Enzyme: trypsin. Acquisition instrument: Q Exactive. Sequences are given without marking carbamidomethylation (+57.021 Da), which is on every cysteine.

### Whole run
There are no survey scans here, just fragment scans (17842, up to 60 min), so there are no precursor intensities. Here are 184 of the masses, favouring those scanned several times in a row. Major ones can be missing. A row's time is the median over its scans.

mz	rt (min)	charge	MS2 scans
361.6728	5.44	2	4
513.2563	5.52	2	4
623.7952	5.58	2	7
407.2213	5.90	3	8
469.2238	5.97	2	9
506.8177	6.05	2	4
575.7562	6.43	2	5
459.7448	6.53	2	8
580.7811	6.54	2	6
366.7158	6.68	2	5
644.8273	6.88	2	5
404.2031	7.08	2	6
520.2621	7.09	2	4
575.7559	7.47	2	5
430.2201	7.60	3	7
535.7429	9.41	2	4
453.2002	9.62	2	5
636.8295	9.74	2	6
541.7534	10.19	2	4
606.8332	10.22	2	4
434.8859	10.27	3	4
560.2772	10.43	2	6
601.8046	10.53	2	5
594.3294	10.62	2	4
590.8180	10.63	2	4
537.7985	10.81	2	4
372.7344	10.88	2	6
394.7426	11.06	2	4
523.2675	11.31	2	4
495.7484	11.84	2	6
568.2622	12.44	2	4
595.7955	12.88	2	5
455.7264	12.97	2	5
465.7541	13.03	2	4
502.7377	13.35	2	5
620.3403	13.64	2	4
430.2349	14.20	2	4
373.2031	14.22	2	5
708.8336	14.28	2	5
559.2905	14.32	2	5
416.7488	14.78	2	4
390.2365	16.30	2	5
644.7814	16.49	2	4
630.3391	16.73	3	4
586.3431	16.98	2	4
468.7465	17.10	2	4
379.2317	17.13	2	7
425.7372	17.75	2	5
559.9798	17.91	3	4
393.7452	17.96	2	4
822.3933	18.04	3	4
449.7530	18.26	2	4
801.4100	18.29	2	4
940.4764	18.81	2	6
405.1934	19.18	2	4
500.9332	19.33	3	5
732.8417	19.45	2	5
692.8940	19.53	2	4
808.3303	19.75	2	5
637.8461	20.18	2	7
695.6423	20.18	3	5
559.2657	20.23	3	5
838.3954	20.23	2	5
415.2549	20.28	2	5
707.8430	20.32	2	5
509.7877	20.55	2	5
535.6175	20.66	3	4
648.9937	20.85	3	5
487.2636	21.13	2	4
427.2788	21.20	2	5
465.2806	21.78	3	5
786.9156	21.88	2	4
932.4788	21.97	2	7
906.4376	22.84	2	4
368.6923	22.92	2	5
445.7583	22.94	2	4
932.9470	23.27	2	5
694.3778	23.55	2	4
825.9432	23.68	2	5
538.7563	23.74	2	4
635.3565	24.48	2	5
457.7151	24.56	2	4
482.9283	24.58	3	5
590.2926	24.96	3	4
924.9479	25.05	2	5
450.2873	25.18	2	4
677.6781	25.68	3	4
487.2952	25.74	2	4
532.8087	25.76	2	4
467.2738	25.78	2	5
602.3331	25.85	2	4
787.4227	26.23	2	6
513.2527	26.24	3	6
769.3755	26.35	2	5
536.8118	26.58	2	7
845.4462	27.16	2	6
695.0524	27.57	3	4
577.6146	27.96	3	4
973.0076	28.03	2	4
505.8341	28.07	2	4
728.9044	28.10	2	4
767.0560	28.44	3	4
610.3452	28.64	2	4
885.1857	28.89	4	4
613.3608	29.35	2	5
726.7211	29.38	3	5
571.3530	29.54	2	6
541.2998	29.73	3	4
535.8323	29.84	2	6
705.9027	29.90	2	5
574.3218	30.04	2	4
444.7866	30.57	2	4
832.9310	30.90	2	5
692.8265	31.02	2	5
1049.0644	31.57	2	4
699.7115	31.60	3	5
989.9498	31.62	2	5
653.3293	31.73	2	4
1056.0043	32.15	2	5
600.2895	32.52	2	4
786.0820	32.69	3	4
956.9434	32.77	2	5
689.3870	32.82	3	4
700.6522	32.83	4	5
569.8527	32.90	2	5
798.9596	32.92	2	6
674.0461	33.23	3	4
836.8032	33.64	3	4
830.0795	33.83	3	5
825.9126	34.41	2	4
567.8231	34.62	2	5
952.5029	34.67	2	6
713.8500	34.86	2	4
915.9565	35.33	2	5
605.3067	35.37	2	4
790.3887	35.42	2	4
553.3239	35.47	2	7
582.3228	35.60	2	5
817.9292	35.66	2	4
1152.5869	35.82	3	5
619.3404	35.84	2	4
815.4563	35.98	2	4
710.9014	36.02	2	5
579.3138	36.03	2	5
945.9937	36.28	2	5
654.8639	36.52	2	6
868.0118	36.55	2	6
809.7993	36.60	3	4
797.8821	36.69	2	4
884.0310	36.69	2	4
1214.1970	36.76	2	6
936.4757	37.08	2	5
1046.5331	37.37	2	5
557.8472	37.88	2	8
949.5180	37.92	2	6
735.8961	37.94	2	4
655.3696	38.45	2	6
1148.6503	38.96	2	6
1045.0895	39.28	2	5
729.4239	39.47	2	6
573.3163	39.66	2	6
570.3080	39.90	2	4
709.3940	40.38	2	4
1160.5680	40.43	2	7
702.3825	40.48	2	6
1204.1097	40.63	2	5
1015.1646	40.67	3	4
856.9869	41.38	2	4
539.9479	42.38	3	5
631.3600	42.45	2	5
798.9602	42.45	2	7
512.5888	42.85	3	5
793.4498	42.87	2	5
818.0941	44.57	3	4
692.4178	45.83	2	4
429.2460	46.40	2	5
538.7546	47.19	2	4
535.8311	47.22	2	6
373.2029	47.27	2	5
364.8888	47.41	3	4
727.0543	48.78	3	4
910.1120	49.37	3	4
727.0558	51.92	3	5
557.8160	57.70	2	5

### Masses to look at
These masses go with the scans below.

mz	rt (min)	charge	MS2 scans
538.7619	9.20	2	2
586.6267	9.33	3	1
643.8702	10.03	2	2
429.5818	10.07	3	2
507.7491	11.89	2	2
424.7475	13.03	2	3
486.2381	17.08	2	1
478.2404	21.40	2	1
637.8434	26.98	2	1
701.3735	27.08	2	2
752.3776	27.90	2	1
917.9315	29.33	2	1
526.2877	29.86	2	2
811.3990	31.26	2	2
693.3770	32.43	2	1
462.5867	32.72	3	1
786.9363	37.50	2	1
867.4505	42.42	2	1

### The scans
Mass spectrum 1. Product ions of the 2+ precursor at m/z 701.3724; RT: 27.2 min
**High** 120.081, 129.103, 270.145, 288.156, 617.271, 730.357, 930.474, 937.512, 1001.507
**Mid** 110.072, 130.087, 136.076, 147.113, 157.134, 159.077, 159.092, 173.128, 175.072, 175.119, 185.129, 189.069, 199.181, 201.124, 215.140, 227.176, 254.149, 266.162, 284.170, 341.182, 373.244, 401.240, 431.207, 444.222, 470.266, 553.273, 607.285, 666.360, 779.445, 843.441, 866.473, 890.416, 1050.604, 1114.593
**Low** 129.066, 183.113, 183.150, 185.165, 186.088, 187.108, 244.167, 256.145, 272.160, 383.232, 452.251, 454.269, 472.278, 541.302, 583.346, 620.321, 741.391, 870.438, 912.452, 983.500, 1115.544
Fragment ions:
immonium H: 110.072
y1-18: 129.103
y1-17: 130.087
y1: 147.113
LA-28 internal: 157.134
AS internal: 159.077
SL-28 internal: 173.128
b2: 175.072
SL-18 internal: 183.113
LA internal: 185.129
LL-28 internal: 199.181
SL internal: 201.124
LL internal: 227.176
LAS-18 internal: 254.149
y2-18: 266.162
b3-18: 270.145
LAS internal: 272.160
y2: 284.170
b3: 288.156
a4: 373.244
b4-18: 383.232
b4: 401.240
y3: 431.207
b5-18: 454.269
b5: 472.278
b6-18: 541.302
y5-64: 553.273
y5: 617.271
y6-64: 666.360
y6: 730.357
y7-64: 779.445
y7: 843.441
y8-64: 866.473
y8: 930.474
y9-64: 937.512
y9-18: 983.500
y9: 1001.507
y10: 1114.593
Assignment: SSLLASILGEM(+15.99)HK
Match confidence: confident
Not ruled out: none found

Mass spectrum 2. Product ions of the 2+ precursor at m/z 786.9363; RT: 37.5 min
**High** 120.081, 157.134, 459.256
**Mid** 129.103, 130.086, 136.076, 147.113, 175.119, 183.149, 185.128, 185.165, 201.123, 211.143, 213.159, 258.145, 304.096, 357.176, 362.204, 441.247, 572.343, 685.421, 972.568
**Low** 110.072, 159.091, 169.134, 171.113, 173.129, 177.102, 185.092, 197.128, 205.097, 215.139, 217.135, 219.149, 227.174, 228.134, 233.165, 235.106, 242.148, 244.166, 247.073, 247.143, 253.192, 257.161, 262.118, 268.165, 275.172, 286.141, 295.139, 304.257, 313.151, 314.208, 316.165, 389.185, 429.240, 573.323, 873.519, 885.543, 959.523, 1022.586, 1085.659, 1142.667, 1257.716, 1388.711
Fragment ions:
y1-18: 129.103
y1-17: 130.086
y1: 147.113
a2: 157.134
GL internal: 171.113
LS-28 internal: 173.129
LP-28 internal: 183.149
PS internal: 185.092
b2: 185.128
LS internal: 201.123
LP internal: 211.143
LL internal: 227.174
MD internal: 247.073
y2-18: 257.161
y2-17: 258.145
y2: 275.172
DGL internal: 286.141
PSQ-18 internal: 295.139
MDG internal: 304.096
PSQ internal: 313.151
SLL internal: 314.208
b3: 316.165
y3: 362.204
y4-18: 441.247
y4: 459.256
y5: 572.343
y6: 685.421
y8: 885.543
y9: 972.568
y10: 1085.659
y11: 1142.667
y12: 1257.716
Assignment: AIMDGLSSLLLPSQK
Match confidence: possible
Not ruled out: ALMDGLSSLLLPSQK - possible
Leucine and isoleucine cannot be told apart here.

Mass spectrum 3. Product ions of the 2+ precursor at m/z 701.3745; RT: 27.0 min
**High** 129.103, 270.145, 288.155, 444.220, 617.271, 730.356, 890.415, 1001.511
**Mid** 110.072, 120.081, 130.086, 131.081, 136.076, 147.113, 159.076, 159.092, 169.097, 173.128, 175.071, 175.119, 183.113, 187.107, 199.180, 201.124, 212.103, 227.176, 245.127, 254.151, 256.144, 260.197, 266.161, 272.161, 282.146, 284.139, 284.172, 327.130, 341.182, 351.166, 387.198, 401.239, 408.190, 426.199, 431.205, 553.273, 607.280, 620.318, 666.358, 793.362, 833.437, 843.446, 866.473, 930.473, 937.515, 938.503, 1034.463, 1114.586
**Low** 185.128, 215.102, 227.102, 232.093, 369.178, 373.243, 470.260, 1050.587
Same precursor as scan 1 and at about the same time. Shared peaks include that scan's y2, y3, y5, y6, y7, y8, y9 and y10.
Fragment ions:
immonium H: 110.072
y1-18: 129.103
y1-17: 130.086
y1: 147.113
b2: 175.071
LAS-18 internal: 254.151
y2-18: 266.161
b3-18: 270.145
LAS internal: 272.161
y2: 284.172
b3: 288.155
a4: 373.243
b4: 401.239
y3: 431.205
y5-64: 553.273
y5: 617.271
y6-64: 666.358
y6: 730.356
y7: 843.446
y8-64: 866.473
y8: 930.473
y9-64: 937.515
y9: 1001.511
y10-64: 1050.587
y10: 1114.586
Assignment: SSLLASILGEM(+15.99)HK
Match confidence: confident
Not ruled out: none found

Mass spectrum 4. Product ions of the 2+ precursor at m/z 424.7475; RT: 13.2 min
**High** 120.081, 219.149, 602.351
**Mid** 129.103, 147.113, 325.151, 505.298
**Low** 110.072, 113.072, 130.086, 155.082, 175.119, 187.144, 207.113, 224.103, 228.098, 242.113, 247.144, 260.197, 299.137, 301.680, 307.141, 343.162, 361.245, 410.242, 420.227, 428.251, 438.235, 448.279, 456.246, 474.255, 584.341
Fragment ions:
immonium F: 120.081
y1-18: 129.103
y1-17: 130.086
y1: 147.113
PG internal: 155.082
a2: 219.149
PGS-18 internal: 224.103
PGS internal: 242.113
b2: 247.144
y2: 260.197
y6(2+): 301.680
PGST internal: 343.162
y3: 361.245
y4: 448.279
PGSTL internal: 456.246
y5: 505.298
y6-18: 584.341
y6: 602.351
Assignment: FVPGSTLK
Match confidence: confident
Not ruled out: none found

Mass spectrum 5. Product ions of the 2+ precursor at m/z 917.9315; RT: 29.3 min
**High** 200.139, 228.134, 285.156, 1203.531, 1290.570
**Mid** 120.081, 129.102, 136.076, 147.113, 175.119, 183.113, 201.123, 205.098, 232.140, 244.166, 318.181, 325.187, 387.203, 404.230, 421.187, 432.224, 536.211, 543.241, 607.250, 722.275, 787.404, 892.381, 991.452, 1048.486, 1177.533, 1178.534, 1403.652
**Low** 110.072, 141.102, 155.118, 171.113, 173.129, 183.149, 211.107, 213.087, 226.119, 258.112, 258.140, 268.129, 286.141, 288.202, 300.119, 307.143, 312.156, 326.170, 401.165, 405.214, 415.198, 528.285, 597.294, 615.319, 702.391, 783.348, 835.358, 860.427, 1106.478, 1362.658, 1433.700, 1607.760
Fragment ions:
immonium F: 120.081
y1-18: 129.102
y1: 147.113
IG internal: 171.113
IS-28 internal: 173.129
IS-18 internal: 183.113
a2: 200.139
IS internal: 201.123
GF internal: 205.098
b2-17: 211.107
PD internal: 213.087
b2: 228.134
b3-17: 268.129
b3: 285.156
GLD internal: 286.141
SPD internal: 300.119
y2: 307.143
PDV internal: 312.156
IGF internal: 318.181
a4: 404.230
GFIS internal: 405.214
b4-17: 415.198
y3: 421.187
b4: 432.224
b5-17: 528.285
y4: 536.211
y5: 607.250
b6-17: 615.319
y6: 722.275
y7: 835.358
y8: 892.381
y9: 991.452
y10: 1106.478
y11: 1203.531
y12: 1290.570
y13: 1403.652
Assignment: NIGFISPDVGLDADNCK
Match confidence: confident
Not ruled out: none found

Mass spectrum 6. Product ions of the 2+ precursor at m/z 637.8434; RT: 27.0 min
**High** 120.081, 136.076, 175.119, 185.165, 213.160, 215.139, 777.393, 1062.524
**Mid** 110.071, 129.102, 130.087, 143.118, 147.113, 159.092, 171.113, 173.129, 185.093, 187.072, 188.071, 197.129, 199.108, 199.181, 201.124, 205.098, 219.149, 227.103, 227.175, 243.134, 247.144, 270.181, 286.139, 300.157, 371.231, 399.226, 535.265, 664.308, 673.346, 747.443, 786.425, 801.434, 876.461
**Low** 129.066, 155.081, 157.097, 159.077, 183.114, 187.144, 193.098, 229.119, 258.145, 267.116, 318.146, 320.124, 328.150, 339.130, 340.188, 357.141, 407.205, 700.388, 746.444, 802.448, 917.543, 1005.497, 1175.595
Fragment ions:
y1: 175.119
a2: 185.165
b2: 213.160
b3: 270.181
GEV internal: 286.139
LGE internal: 300.157
a4: 371.231
b4: 399.226
y3: 407.205
y4: 535.265
y5: 664.308
y6: 777.393
y7: 876.461
y8: 1005.497
y9: 1062.524
Assignment: VLGEVLEQMTR
Match confidence: confident
Not ruled out: none found

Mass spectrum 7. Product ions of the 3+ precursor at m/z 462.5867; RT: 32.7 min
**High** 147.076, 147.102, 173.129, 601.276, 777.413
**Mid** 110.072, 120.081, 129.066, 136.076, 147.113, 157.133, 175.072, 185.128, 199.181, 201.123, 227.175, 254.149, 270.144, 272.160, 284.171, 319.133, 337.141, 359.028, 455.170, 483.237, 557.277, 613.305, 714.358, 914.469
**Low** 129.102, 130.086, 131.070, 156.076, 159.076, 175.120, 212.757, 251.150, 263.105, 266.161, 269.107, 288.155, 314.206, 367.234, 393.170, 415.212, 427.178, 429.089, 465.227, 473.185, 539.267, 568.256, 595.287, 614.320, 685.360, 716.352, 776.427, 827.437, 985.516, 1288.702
Against scan 1, the neutral mass is about 15.99 Da lighter. The peaks in common include that scan's b2, b3, y1 and y2. Moved by the same mass: that scan's y3 to 415.212, y5 to 601.276, y6 to 714.358, y7 to 827.437, y8 to 914.469.
Fragment ions:
immonium H: 110.072
y1-18: 129.102
y1-17: 130.086
a2: 147.076
y1: 147.113
b2: 175.072
LAS-18 internal: 254.149
y2-18: 266.161
b3-18: 270.144
LAS internal: 272.160
y2: 284.171
b3: 288.155
SLL internal: 314.206
y3: 415.212
GEMH internal: 455.170
y5: 601.276
y6: 714.358
y7: 827.437
y8: 914.469
y9: 985.516
Assignment: SSLLASILGEMHK
Match confidence: confident
Not ruled out: none found

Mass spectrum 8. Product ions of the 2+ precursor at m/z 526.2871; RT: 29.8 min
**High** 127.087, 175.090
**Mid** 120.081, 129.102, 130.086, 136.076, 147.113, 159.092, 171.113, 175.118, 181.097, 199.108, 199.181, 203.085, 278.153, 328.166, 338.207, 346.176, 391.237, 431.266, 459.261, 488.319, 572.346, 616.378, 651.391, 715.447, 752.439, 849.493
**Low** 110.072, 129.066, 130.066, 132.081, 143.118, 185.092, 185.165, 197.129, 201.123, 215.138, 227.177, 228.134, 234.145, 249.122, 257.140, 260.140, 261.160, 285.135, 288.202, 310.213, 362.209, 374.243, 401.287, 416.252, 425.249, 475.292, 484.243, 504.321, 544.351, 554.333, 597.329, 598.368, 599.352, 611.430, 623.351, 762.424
Fragment ions:
immonium F: 120.081
y1-18: 129.102
y1-17: 130.086
y1: 147.113
a2: 175.090
b2: 203.085
y2: 278.153
PTF-18 internal: 328.166
PTF internal: 346.176
TFL internal: 362.209
FLL internal: 374.243
y3: 391.237
y7(2+): 425.249
PTFL internal: 459.261
TFLL internal: 475.292
y4: 504.321
PTFLL internal: 572.346
y5: 651.391
y6: 752.439
y7: 849.493
Assignment: AMPTFLLMK
Match confidence: confident
Not ruled out: none found

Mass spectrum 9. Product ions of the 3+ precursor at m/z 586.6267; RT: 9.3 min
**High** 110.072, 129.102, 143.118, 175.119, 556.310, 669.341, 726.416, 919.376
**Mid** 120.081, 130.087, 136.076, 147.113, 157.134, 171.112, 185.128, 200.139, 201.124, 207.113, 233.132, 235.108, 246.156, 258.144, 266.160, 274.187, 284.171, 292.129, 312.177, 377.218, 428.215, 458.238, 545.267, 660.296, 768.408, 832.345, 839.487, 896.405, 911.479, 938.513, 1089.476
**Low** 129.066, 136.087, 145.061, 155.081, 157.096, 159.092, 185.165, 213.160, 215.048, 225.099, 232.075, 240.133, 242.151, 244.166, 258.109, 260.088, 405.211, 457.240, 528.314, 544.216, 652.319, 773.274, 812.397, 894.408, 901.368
Fragment ions:
immonium H: 110.072
y1-18: 129.102
y1-17: 130.087
y1: 147.113
b2: 200.139
b3-17: 240.133
GAE internal: 258.109
GIS internal: 258.144
SGD internal: 260.088
y2-18: 266.160
y2: 284.171
b5: 457.240
y4: 458.238
a6: 528.314
y5: 545.267
b6: 556.310
y6: 660.296
b8: 726.416
y8: 832.345
y9-18: 901.368
y9: 919.376
y11: 1089.476
Assignment: KAGAEVIGISGDDSSSHK
Match confidence: confident
Not ruled out: none found
Probably mixed in: YAGLVSAQAHR [z=2] - y1 175.119, b2 235.108, b3 292.129, y2 312.177, b4 405.211, y6 669.341, y7 768.408, y9 938.513

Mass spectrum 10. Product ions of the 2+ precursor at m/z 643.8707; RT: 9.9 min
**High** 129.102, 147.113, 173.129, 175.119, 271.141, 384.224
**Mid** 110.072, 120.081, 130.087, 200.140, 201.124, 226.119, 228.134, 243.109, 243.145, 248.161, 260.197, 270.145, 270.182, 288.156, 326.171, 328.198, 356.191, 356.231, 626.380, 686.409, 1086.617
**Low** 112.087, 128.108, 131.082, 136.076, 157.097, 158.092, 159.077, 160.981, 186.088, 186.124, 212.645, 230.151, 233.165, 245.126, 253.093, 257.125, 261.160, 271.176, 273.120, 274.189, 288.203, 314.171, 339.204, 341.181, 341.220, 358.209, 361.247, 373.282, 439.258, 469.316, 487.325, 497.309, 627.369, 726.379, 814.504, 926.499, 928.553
Fragment ions:
y1-18: 129.102
y1-17: 130.087
y1: 147.113
a2: 173.129
b2: 201.124
y2-18: 230.151
y2: 248.161
b3-18: 270.145
SAN internal: 273.120
b3: 288.156
PVE internal: 326.171
b4-18: 341.181
y3: 361.247
PVEL internal: 439.258
y6: 686.409
y7: 814.504
b9: 926.499
y8: 928.553
y10: 1086.617
Assignment: SISANKPVELTK
Match confidence: confident
Not ruled out: none found

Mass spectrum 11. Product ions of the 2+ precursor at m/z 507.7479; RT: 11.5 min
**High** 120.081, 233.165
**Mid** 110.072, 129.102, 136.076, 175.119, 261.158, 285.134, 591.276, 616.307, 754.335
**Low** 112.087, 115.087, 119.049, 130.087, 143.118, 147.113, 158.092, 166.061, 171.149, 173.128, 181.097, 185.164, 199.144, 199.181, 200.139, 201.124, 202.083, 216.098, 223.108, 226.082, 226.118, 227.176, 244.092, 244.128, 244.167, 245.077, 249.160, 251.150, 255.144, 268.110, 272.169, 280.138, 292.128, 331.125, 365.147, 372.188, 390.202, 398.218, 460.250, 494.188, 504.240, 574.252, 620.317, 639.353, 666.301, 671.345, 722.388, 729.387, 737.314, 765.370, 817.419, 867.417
Fragment ions:
immonium F: 120.081
y1-18: 129.102
y1-17: 130.087
immonium Y: 136.076
y1: 147.113
SN internal: 202.083
NE-28 internal: 216.098
NE-18 internal: 226.082
a2: 233.165
NE internal: 244.092
y2-17: 244.128
b2: 261.158
SNE internal: 331.125
YSN internal: 365.147
y3-18: 372.188
y3: 390.202
YSNE internal: 494.188
y4: 504.240
y5-17: 574.252
y5: 591.276
b6-17: 737.314
b6: 754.335
y7: 867.417
Assignment: FLYSNENK
Match confidence: confident
Not ruled out: none found

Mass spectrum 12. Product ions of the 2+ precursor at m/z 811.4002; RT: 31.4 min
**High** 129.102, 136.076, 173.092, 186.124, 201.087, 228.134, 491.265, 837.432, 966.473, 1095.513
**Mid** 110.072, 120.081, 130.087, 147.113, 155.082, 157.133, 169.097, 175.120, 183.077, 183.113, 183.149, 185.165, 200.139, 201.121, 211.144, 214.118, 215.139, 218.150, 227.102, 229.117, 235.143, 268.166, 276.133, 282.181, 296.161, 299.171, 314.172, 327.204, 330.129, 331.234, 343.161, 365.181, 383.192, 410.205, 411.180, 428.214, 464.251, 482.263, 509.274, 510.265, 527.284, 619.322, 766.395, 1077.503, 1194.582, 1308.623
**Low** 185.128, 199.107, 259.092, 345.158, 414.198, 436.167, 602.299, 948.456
Fragment ions: none
Assignment: unassigned

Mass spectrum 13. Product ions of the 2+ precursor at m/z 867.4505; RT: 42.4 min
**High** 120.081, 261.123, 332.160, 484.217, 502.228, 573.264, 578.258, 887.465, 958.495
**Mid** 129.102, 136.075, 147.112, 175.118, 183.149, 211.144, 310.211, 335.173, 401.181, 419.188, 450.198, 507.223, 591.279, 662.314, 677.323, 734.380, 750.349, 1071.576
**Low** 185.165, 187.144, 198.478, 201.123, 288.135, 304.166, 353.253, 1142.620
Fragment ions: none
Assignment: none found

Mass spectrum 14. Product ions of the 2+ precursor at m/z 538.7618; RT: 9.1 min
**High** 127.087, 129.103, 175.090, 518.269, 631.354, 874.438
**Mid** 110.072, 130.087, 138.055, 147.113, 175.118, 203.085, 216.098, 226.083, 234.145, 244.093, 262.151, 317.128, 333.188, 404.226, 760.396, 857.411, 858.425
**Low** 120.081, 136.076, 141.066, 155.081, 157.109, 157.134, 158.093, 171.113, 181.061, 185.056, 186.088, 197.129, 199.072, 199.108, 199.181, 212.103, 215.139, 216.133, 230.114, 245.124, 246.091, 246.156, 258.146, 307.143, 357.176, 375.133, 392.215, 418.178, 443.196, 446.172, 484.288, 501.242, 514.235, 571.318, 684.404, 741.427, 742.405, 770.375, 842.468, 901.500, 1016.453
Fragment ions:
y1-18: 157.109
y1-17: 158.093
a2: 175.090
y1: 175.118
NA internal: 186.088
b2: 203.085
AAS-18 internal: 212.103
NE-28 internal: 216.098
NE-18 internal: 226.083
AAS internal: 230.114
NE internal: 244.093
y2-17: 245.124
MN internal: 246.091
y2: 262.151
b3: 317.128
y3: 333.188
NEI internal: 357.176
MNE internal: 375.133
y4: 404.226
a4: 418.178
b4: 446.172
y5-17: 501.242
y5: 518.269
y6: 631.354
y7: 760.396
y8-17: 857.411
y8: 874.438
Assignment: AMNEINAASR
Match confidence: confident
Not ruled out: none found

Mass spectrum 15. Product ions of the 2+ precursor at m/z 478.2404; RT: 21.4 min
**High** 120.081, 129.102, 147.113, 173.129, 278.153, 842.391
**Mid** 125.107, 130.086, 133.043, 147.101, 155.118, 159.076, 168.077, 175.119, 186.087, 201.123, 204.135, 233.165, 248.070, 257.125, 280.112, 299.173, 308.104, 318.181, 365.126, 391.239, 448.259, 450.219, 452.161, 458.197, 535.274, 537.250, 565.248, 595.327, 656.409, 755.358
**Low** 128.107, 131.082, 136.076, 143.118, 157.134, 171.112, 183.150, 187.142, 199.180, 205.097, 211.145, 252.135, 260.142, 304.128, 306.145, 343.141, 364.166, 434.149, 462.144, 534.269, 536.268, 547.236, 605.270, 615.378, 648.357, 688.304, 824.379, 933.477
Fragment ions:
immonium F: 120.081
y1-18: 129.102
y1-17: 130.086
immonium C(cam): 133.043
GL-28 internal: 143.118
y1: 147.113
GL internal: 171.112
a2: 173.129
b2: 201.123
FG internal: 205.097
SC internal: 248.070
y2-18: 260.142
y2: 278.153
CF-28 internal: 280.112
CF internal: 308.104
FGL internal: 318.181
b3-18: 343.141
CFG internal: 365.126
y3: 391.239
y4: 448.259
SCFG internal: 452.161
a5: 537.250
b5-18: 547.236
b5: 565.248
y5: 595.327
y6: 755.358
y7-18: 824.379
y7: 842.391
Assignment: LSCFGLMK
Match confidence: confident
Not ruled out: none found

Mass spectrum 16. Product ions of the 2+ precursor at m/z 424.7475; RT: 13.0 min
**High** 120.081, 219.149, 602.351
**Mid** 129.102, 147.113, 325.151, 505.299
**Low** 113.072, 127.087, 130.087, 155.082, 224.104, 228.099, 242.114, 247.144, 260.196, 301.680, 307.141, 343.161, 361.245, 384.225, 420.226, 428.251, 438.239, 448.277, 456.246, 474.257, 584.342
Same precursor as scan 4 and at about the same time. The peaks in common include scan 4's b2, y1, y2, y3, y4, y5, y6 and y6(2+).
Fragment ions:
immonium F: 120.081
PG-28 internal: 127.087
y1-18: 129.102
y1-17: 130.087
y1: 147.113
PG internal: 155.082
a2: 219.149
PGS-18 internal: 224.104
PGS internal: 242.114
b2: 247.144
y2: 260.196
y6(2+): 301.680
PGST internal: 343.161
y3: 361.245
y4: 448.277
PGSTL internal: 456.246
y5: 505.299
y6-18: 584.342
y6: 602.351
Assignment: FVPGSTLK
Match confidence: confident
Not ruled out: none found

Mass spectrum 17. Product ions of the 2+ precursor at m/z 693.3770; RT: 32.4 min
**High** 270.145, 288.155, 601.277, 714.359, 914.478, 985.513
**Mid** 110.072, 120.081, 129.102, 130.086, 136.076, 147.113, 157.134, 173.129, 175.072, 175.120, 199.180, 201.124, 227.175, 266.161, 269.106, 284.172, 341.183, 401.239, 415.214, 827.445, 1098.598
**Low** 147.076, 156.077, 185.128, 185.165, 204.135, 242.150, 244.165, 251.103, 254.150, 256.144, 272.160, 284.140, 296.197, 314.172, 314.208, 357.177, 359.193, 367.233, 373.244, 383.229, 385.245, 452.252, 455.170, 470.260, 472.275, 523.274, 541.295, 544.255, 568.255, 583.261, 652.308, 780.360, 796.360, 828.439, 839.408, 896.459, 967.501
The same neutral mass as scan 7, in a different charge state and at about the same time. Shared peaks include that scan's y1, y2, y3, y5, y6, y7, y8 and y9.
Fragment ions:
immonium H: 110.072
y1-18: 129.102
y1-17: 130.086
a2: 147.076
y1: 147.113
LA-28 internal: 157.134
SL-28 internal: 173.129
b2: 175.072
LA internal: 185.128
LL-28 internal: 199.180
SL internal: 201.124
LL internal: 227.175
LAS-18 internal: 254.150
y2-18: 266.161
MH internal: 269.106
b3-18: 270.145
LAS internal: 272.160
y2: 284.172
b3: 288.155
SLL-18 internal: 296.197
SLL internal: 314.208
a4: 373.244
b4-18: 383.229
SLLA internal: 385.245
b4: 401.239
y3: 415.214
GEMH internal: 455.170
b5: 472.275
b6-18: 541.295
y4: 544.255
y5-18: 583.261
y5: 601.277
y6: 714.359
y7: 827.445
y8-18: 896.459
y8: 914.478
y9-18: 967.501
y9: 985.513
y10: 1098.598
Assignment: SSLLASILGEMHK
Match confidence: confident
Not ruled out: none found

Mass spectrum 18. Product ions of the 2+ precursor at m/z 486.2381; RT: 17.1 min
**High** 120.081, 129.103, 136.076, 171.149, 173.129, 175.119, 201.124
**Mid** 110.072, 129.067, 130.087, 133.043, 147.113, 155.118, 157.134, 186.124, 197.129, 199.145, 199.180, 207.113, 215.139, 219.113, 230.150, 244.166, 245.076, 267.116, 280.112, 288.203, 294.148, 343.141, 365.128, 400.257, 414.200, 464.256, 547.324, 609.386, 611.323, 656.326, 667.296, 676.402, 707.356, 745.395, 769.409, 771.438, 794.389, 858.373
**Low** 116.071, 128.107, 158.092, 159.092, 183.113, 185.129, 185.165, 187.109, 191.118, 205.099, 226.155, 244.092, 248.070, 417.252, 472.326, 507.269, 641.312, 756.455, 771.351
Relative to scan 15, this peptide measures about 16.00 Da heavier. Shared peaks include scan 15's b2 and y1. Moved by the same mass: scan 15's y2 to 294.148, y4 to 464.256, y5 to 611.323, y6 to 771.351.
Fragment ions:
immonium F: 120.081
y1-18: 129.103
y1-17: 130.087
immonium C(cam): 133.043
y1: 147.113
a2: 173.129
b2-18: 183.113
b2: 201.124
y2-64: 230.150
y2: 294.148
b3-18: 343.141
CFG internal: 365.128
y4-64: 400.257
y4: 464.256
y5-64: 547.324
y5: 611.323
y6-64: 707.356
y6: 771.351
y7-64: 794.389
Assignment: LSCFGLM(+15.99)K
Match confidence: confident
Not ruled out: none found

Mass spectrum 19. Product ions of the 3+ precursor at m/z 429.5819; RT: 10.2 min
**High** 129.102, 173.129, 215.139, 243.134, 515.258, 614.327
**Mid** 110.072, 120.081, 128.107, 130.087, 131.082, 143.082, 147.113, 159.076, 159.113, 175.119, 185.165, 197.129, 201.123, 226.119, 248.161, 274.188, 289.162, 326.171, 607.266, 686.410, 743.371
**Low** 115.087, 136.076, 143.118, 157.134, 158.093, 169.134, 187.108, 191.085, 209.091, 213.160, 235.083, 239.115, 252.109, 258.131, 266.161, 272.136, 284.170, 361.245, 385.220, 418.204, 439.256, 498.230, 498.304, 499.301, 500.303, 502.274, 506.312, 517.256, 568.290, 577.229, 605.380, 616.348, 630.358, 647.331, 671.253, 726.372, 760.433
The same neutral mass as scan 10, at another charge and at about the same time. Recurring here: scan 10's b2, y1, y2, y3 and y6.
Fragment ions:
y1-18: 129.102
y1-17: 130.087
y1: 147.113
a2: 173.129
b2: 201.123
y2: 248.161
PVE internal: 326.171
y3: 361.245
PVEL internal: 439.256
y6: 686.410
Assignment: SISANKPVELTK
Match confidence: confident
Not ruled out: none found

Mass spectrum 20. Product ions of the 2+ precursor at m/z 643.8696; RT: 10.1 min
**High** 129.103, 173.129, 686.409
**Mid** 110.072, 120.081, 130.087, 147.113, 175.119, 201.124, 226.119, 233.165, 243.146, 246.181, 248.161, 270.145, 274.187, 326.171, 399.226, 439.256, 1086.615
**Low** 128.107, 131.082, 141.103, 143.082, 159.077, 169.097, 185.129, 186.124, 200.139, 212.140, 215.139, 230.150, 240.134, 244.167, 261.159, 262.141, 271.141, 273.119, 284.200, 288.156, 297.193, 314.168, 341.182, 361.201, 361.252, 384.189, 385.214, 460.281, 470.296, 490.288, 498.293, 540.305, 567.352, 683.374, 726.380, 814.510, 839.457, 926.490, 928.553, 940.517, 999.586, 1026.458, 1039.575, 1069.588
Same neutral mass as scan 19, in a different charge state and at about the same time. Recurring here: scan 19's b2, y1, y2 and y6.
Fragment ions:
y1-18: 129.103
y1-17: 130.087
SA-28 internal: 131.082
y1: 147.113
SA internal: 159.077
a2: 173.129
b2: 201.124
LT internal: 215.139
y2-18: 230.150
NK internal: 243.146
y2: 248.161
b3-18: 270.145
SAN internal: 273.119
b3: 288.156
PVE internal: 326.171
b4-18: 341.182
b8(2+): 399.226
PVEL internal: 439.256
y4: 490.288
PVELT internal: 540.305
y6: 686.409
y7: 814.510
b9: 926.490
y8: 928.553
y9: 999.586
b10: 1039.575
y10-17: 1069.588
y10: 1086.615
Assignment: SISANKPVELTK
Match confidence: confident
Not ruled out: none found

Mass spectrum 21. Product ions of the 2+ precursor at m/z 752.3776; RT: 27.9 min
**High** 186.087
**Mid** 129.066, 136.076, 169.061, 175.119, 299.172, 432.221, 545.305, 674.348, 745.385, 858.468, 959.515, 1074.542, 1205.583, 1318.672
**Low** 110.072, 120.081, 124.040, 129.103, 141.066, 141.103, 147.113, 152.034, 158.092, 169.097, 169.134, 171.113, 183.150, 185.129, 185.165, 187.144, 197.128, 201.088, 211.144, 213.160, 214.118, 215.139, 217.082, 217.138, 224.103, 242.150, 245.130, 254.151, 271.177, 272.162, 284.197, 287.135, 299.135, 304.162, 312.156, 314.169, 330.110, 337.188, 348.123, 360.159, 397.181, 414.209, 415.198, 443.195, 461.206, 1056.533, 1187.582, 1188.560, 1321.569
Fragment ions:
a2: 158.092
b2-17: 169.061
y1: 175.119
LA internal: 185.129
b2: 186.087
TL-28 internal: 187.144
TL-18 internal: 197.128
AE internal: 201.088
TL internal: 215.139
DT internal: 217.082
IM-28 internal: 217.138
QI internal: 242.150
IM internal: 245.130
a3: 271.177
y2-17: 287.135
b3: 299.172
y2: 304.162
LAE internal: 314.169
MDT-18 internal: 330.110
MDT internal: 348.123
IMD internal: 360.159
y3-18: 414.209
y3-17: 415.198
y3: 432.221
IMDT internal: 461.206
y4: 545.305
y5: 674.348
y6: 745.385
y7: 858.468
y8: 959.515
y9-18: 1056.533
y9: 1074.542
y10-18: 1187.582
y10-17: 1188.560
y10: 1205.583
y11: 1318.672
Assignment: GQIMDTLAEIQER
Match confidence: confident
Not ruled out: none found

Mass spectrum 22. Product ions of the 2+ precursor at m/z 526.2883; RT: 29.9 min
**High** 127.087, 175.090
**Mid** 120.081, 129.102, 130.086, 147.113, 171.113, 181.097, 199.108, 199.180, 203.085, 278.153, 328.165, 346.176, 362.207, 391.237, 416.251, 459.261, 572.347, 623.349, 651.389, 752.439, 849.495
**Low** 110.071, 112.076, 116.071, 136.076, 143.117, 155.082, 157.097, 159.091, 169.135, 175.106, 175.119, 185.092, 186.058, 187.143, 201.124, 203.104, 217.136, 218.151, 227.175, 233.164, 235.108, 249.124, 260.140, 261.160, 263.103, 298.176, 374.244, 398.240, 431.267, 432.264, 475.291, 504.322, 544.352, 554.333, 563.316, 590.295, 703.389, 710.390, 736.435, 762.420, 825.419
The same precursor as scan 8 and at about the same time. Shared peaks include that scan's b2, y1, y2, y3, y4, y5, y6 and y7.
Fragment ions:
immonium F: 120.081
y1-18: 129.102
y1-17: 130.086
y1: 147.113
a2: 175.090
b2: 203.085
y2-18: 260.140
y2: 278.153
PTF-18 internal: 328.165
PTF internal: 346.176
TFL internal: 362.207
FLL internal: 374.244
y3: 391.237
PTFL internal: 459.261
TFLL internal: 475.291
y4: 504.322
PTFLL internal: 572.347
y5: 651.389
PTFLLM internal: 703.389
y6: 752.439
y7: 849.495
Assignment: AMPTFLLMK
Match confidence: confident
Not ruled out: none found

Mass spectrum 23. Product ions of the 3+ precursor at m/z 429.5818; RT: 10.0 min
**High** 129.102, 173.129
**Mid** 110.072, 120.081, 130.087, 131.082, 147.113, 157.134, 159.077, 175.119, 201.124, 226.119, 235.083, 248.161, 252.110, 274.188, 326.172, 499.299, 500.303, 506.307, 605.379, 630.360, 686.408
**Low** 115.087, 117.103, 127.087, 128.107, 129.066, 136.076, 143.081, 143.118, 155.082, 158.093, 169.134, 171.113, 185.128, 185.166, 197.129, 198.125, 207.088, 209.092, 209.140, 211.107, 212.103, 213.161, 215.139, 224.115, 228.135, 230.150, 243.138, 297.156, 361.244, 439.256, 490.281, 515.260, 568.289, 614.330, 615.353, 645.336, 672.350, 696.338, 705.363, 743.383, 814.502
Same precursor as scan 19 and at about the same time. Recurring here: scan 19's b2, y1, y2, y3 and y6.
Fragment ions:
y1-18: 129.102
y1-17: 130.087
y1: 147.113
a2: 173.129
b2: 201.124
y2-18: 230.150
y2: 248.161
PVE internal: 326.172
y3: 361.244
PVEL internal: 439.256
y4: 490.281
y6: 686.408
y7: 814.502
Assignment: SISANKPVELTK
Match confidence: confident
Not ruled out: none found

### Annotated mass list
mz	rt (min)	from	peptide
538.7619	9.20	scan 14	AMNEINAASR
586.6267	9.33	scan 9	KAGAEVIGISGDDSSSHK
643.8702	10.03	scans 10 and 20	SISANKPVELTK
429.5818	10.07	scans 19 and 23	SISANKPVELTK
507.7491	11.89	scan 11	FLYSNENK
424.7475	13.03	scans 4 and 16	FVPGSTLK
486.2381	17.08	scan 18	LSCFGLM(+15.99)K
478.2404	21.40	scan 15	LSCFGLMK
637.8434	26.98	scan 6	VLGEVLEQMTR
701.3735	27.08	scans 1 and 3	SSLLASILGEM(+15.99)HK
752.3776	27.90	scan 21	GQIMDTLAEIQER
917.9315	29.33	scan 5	NIGFISPDVGLDADNCK
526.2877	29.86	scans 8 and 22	AMPTFLLMK
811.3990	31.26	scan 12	unknown
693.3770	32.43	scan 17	SSLLASILGEMHK
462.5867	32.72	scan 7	SSLLASILGEMHK
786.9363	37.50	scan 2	AIMDGLSSLLLPSQK (I or L uncertain)
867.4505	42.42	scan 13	unknown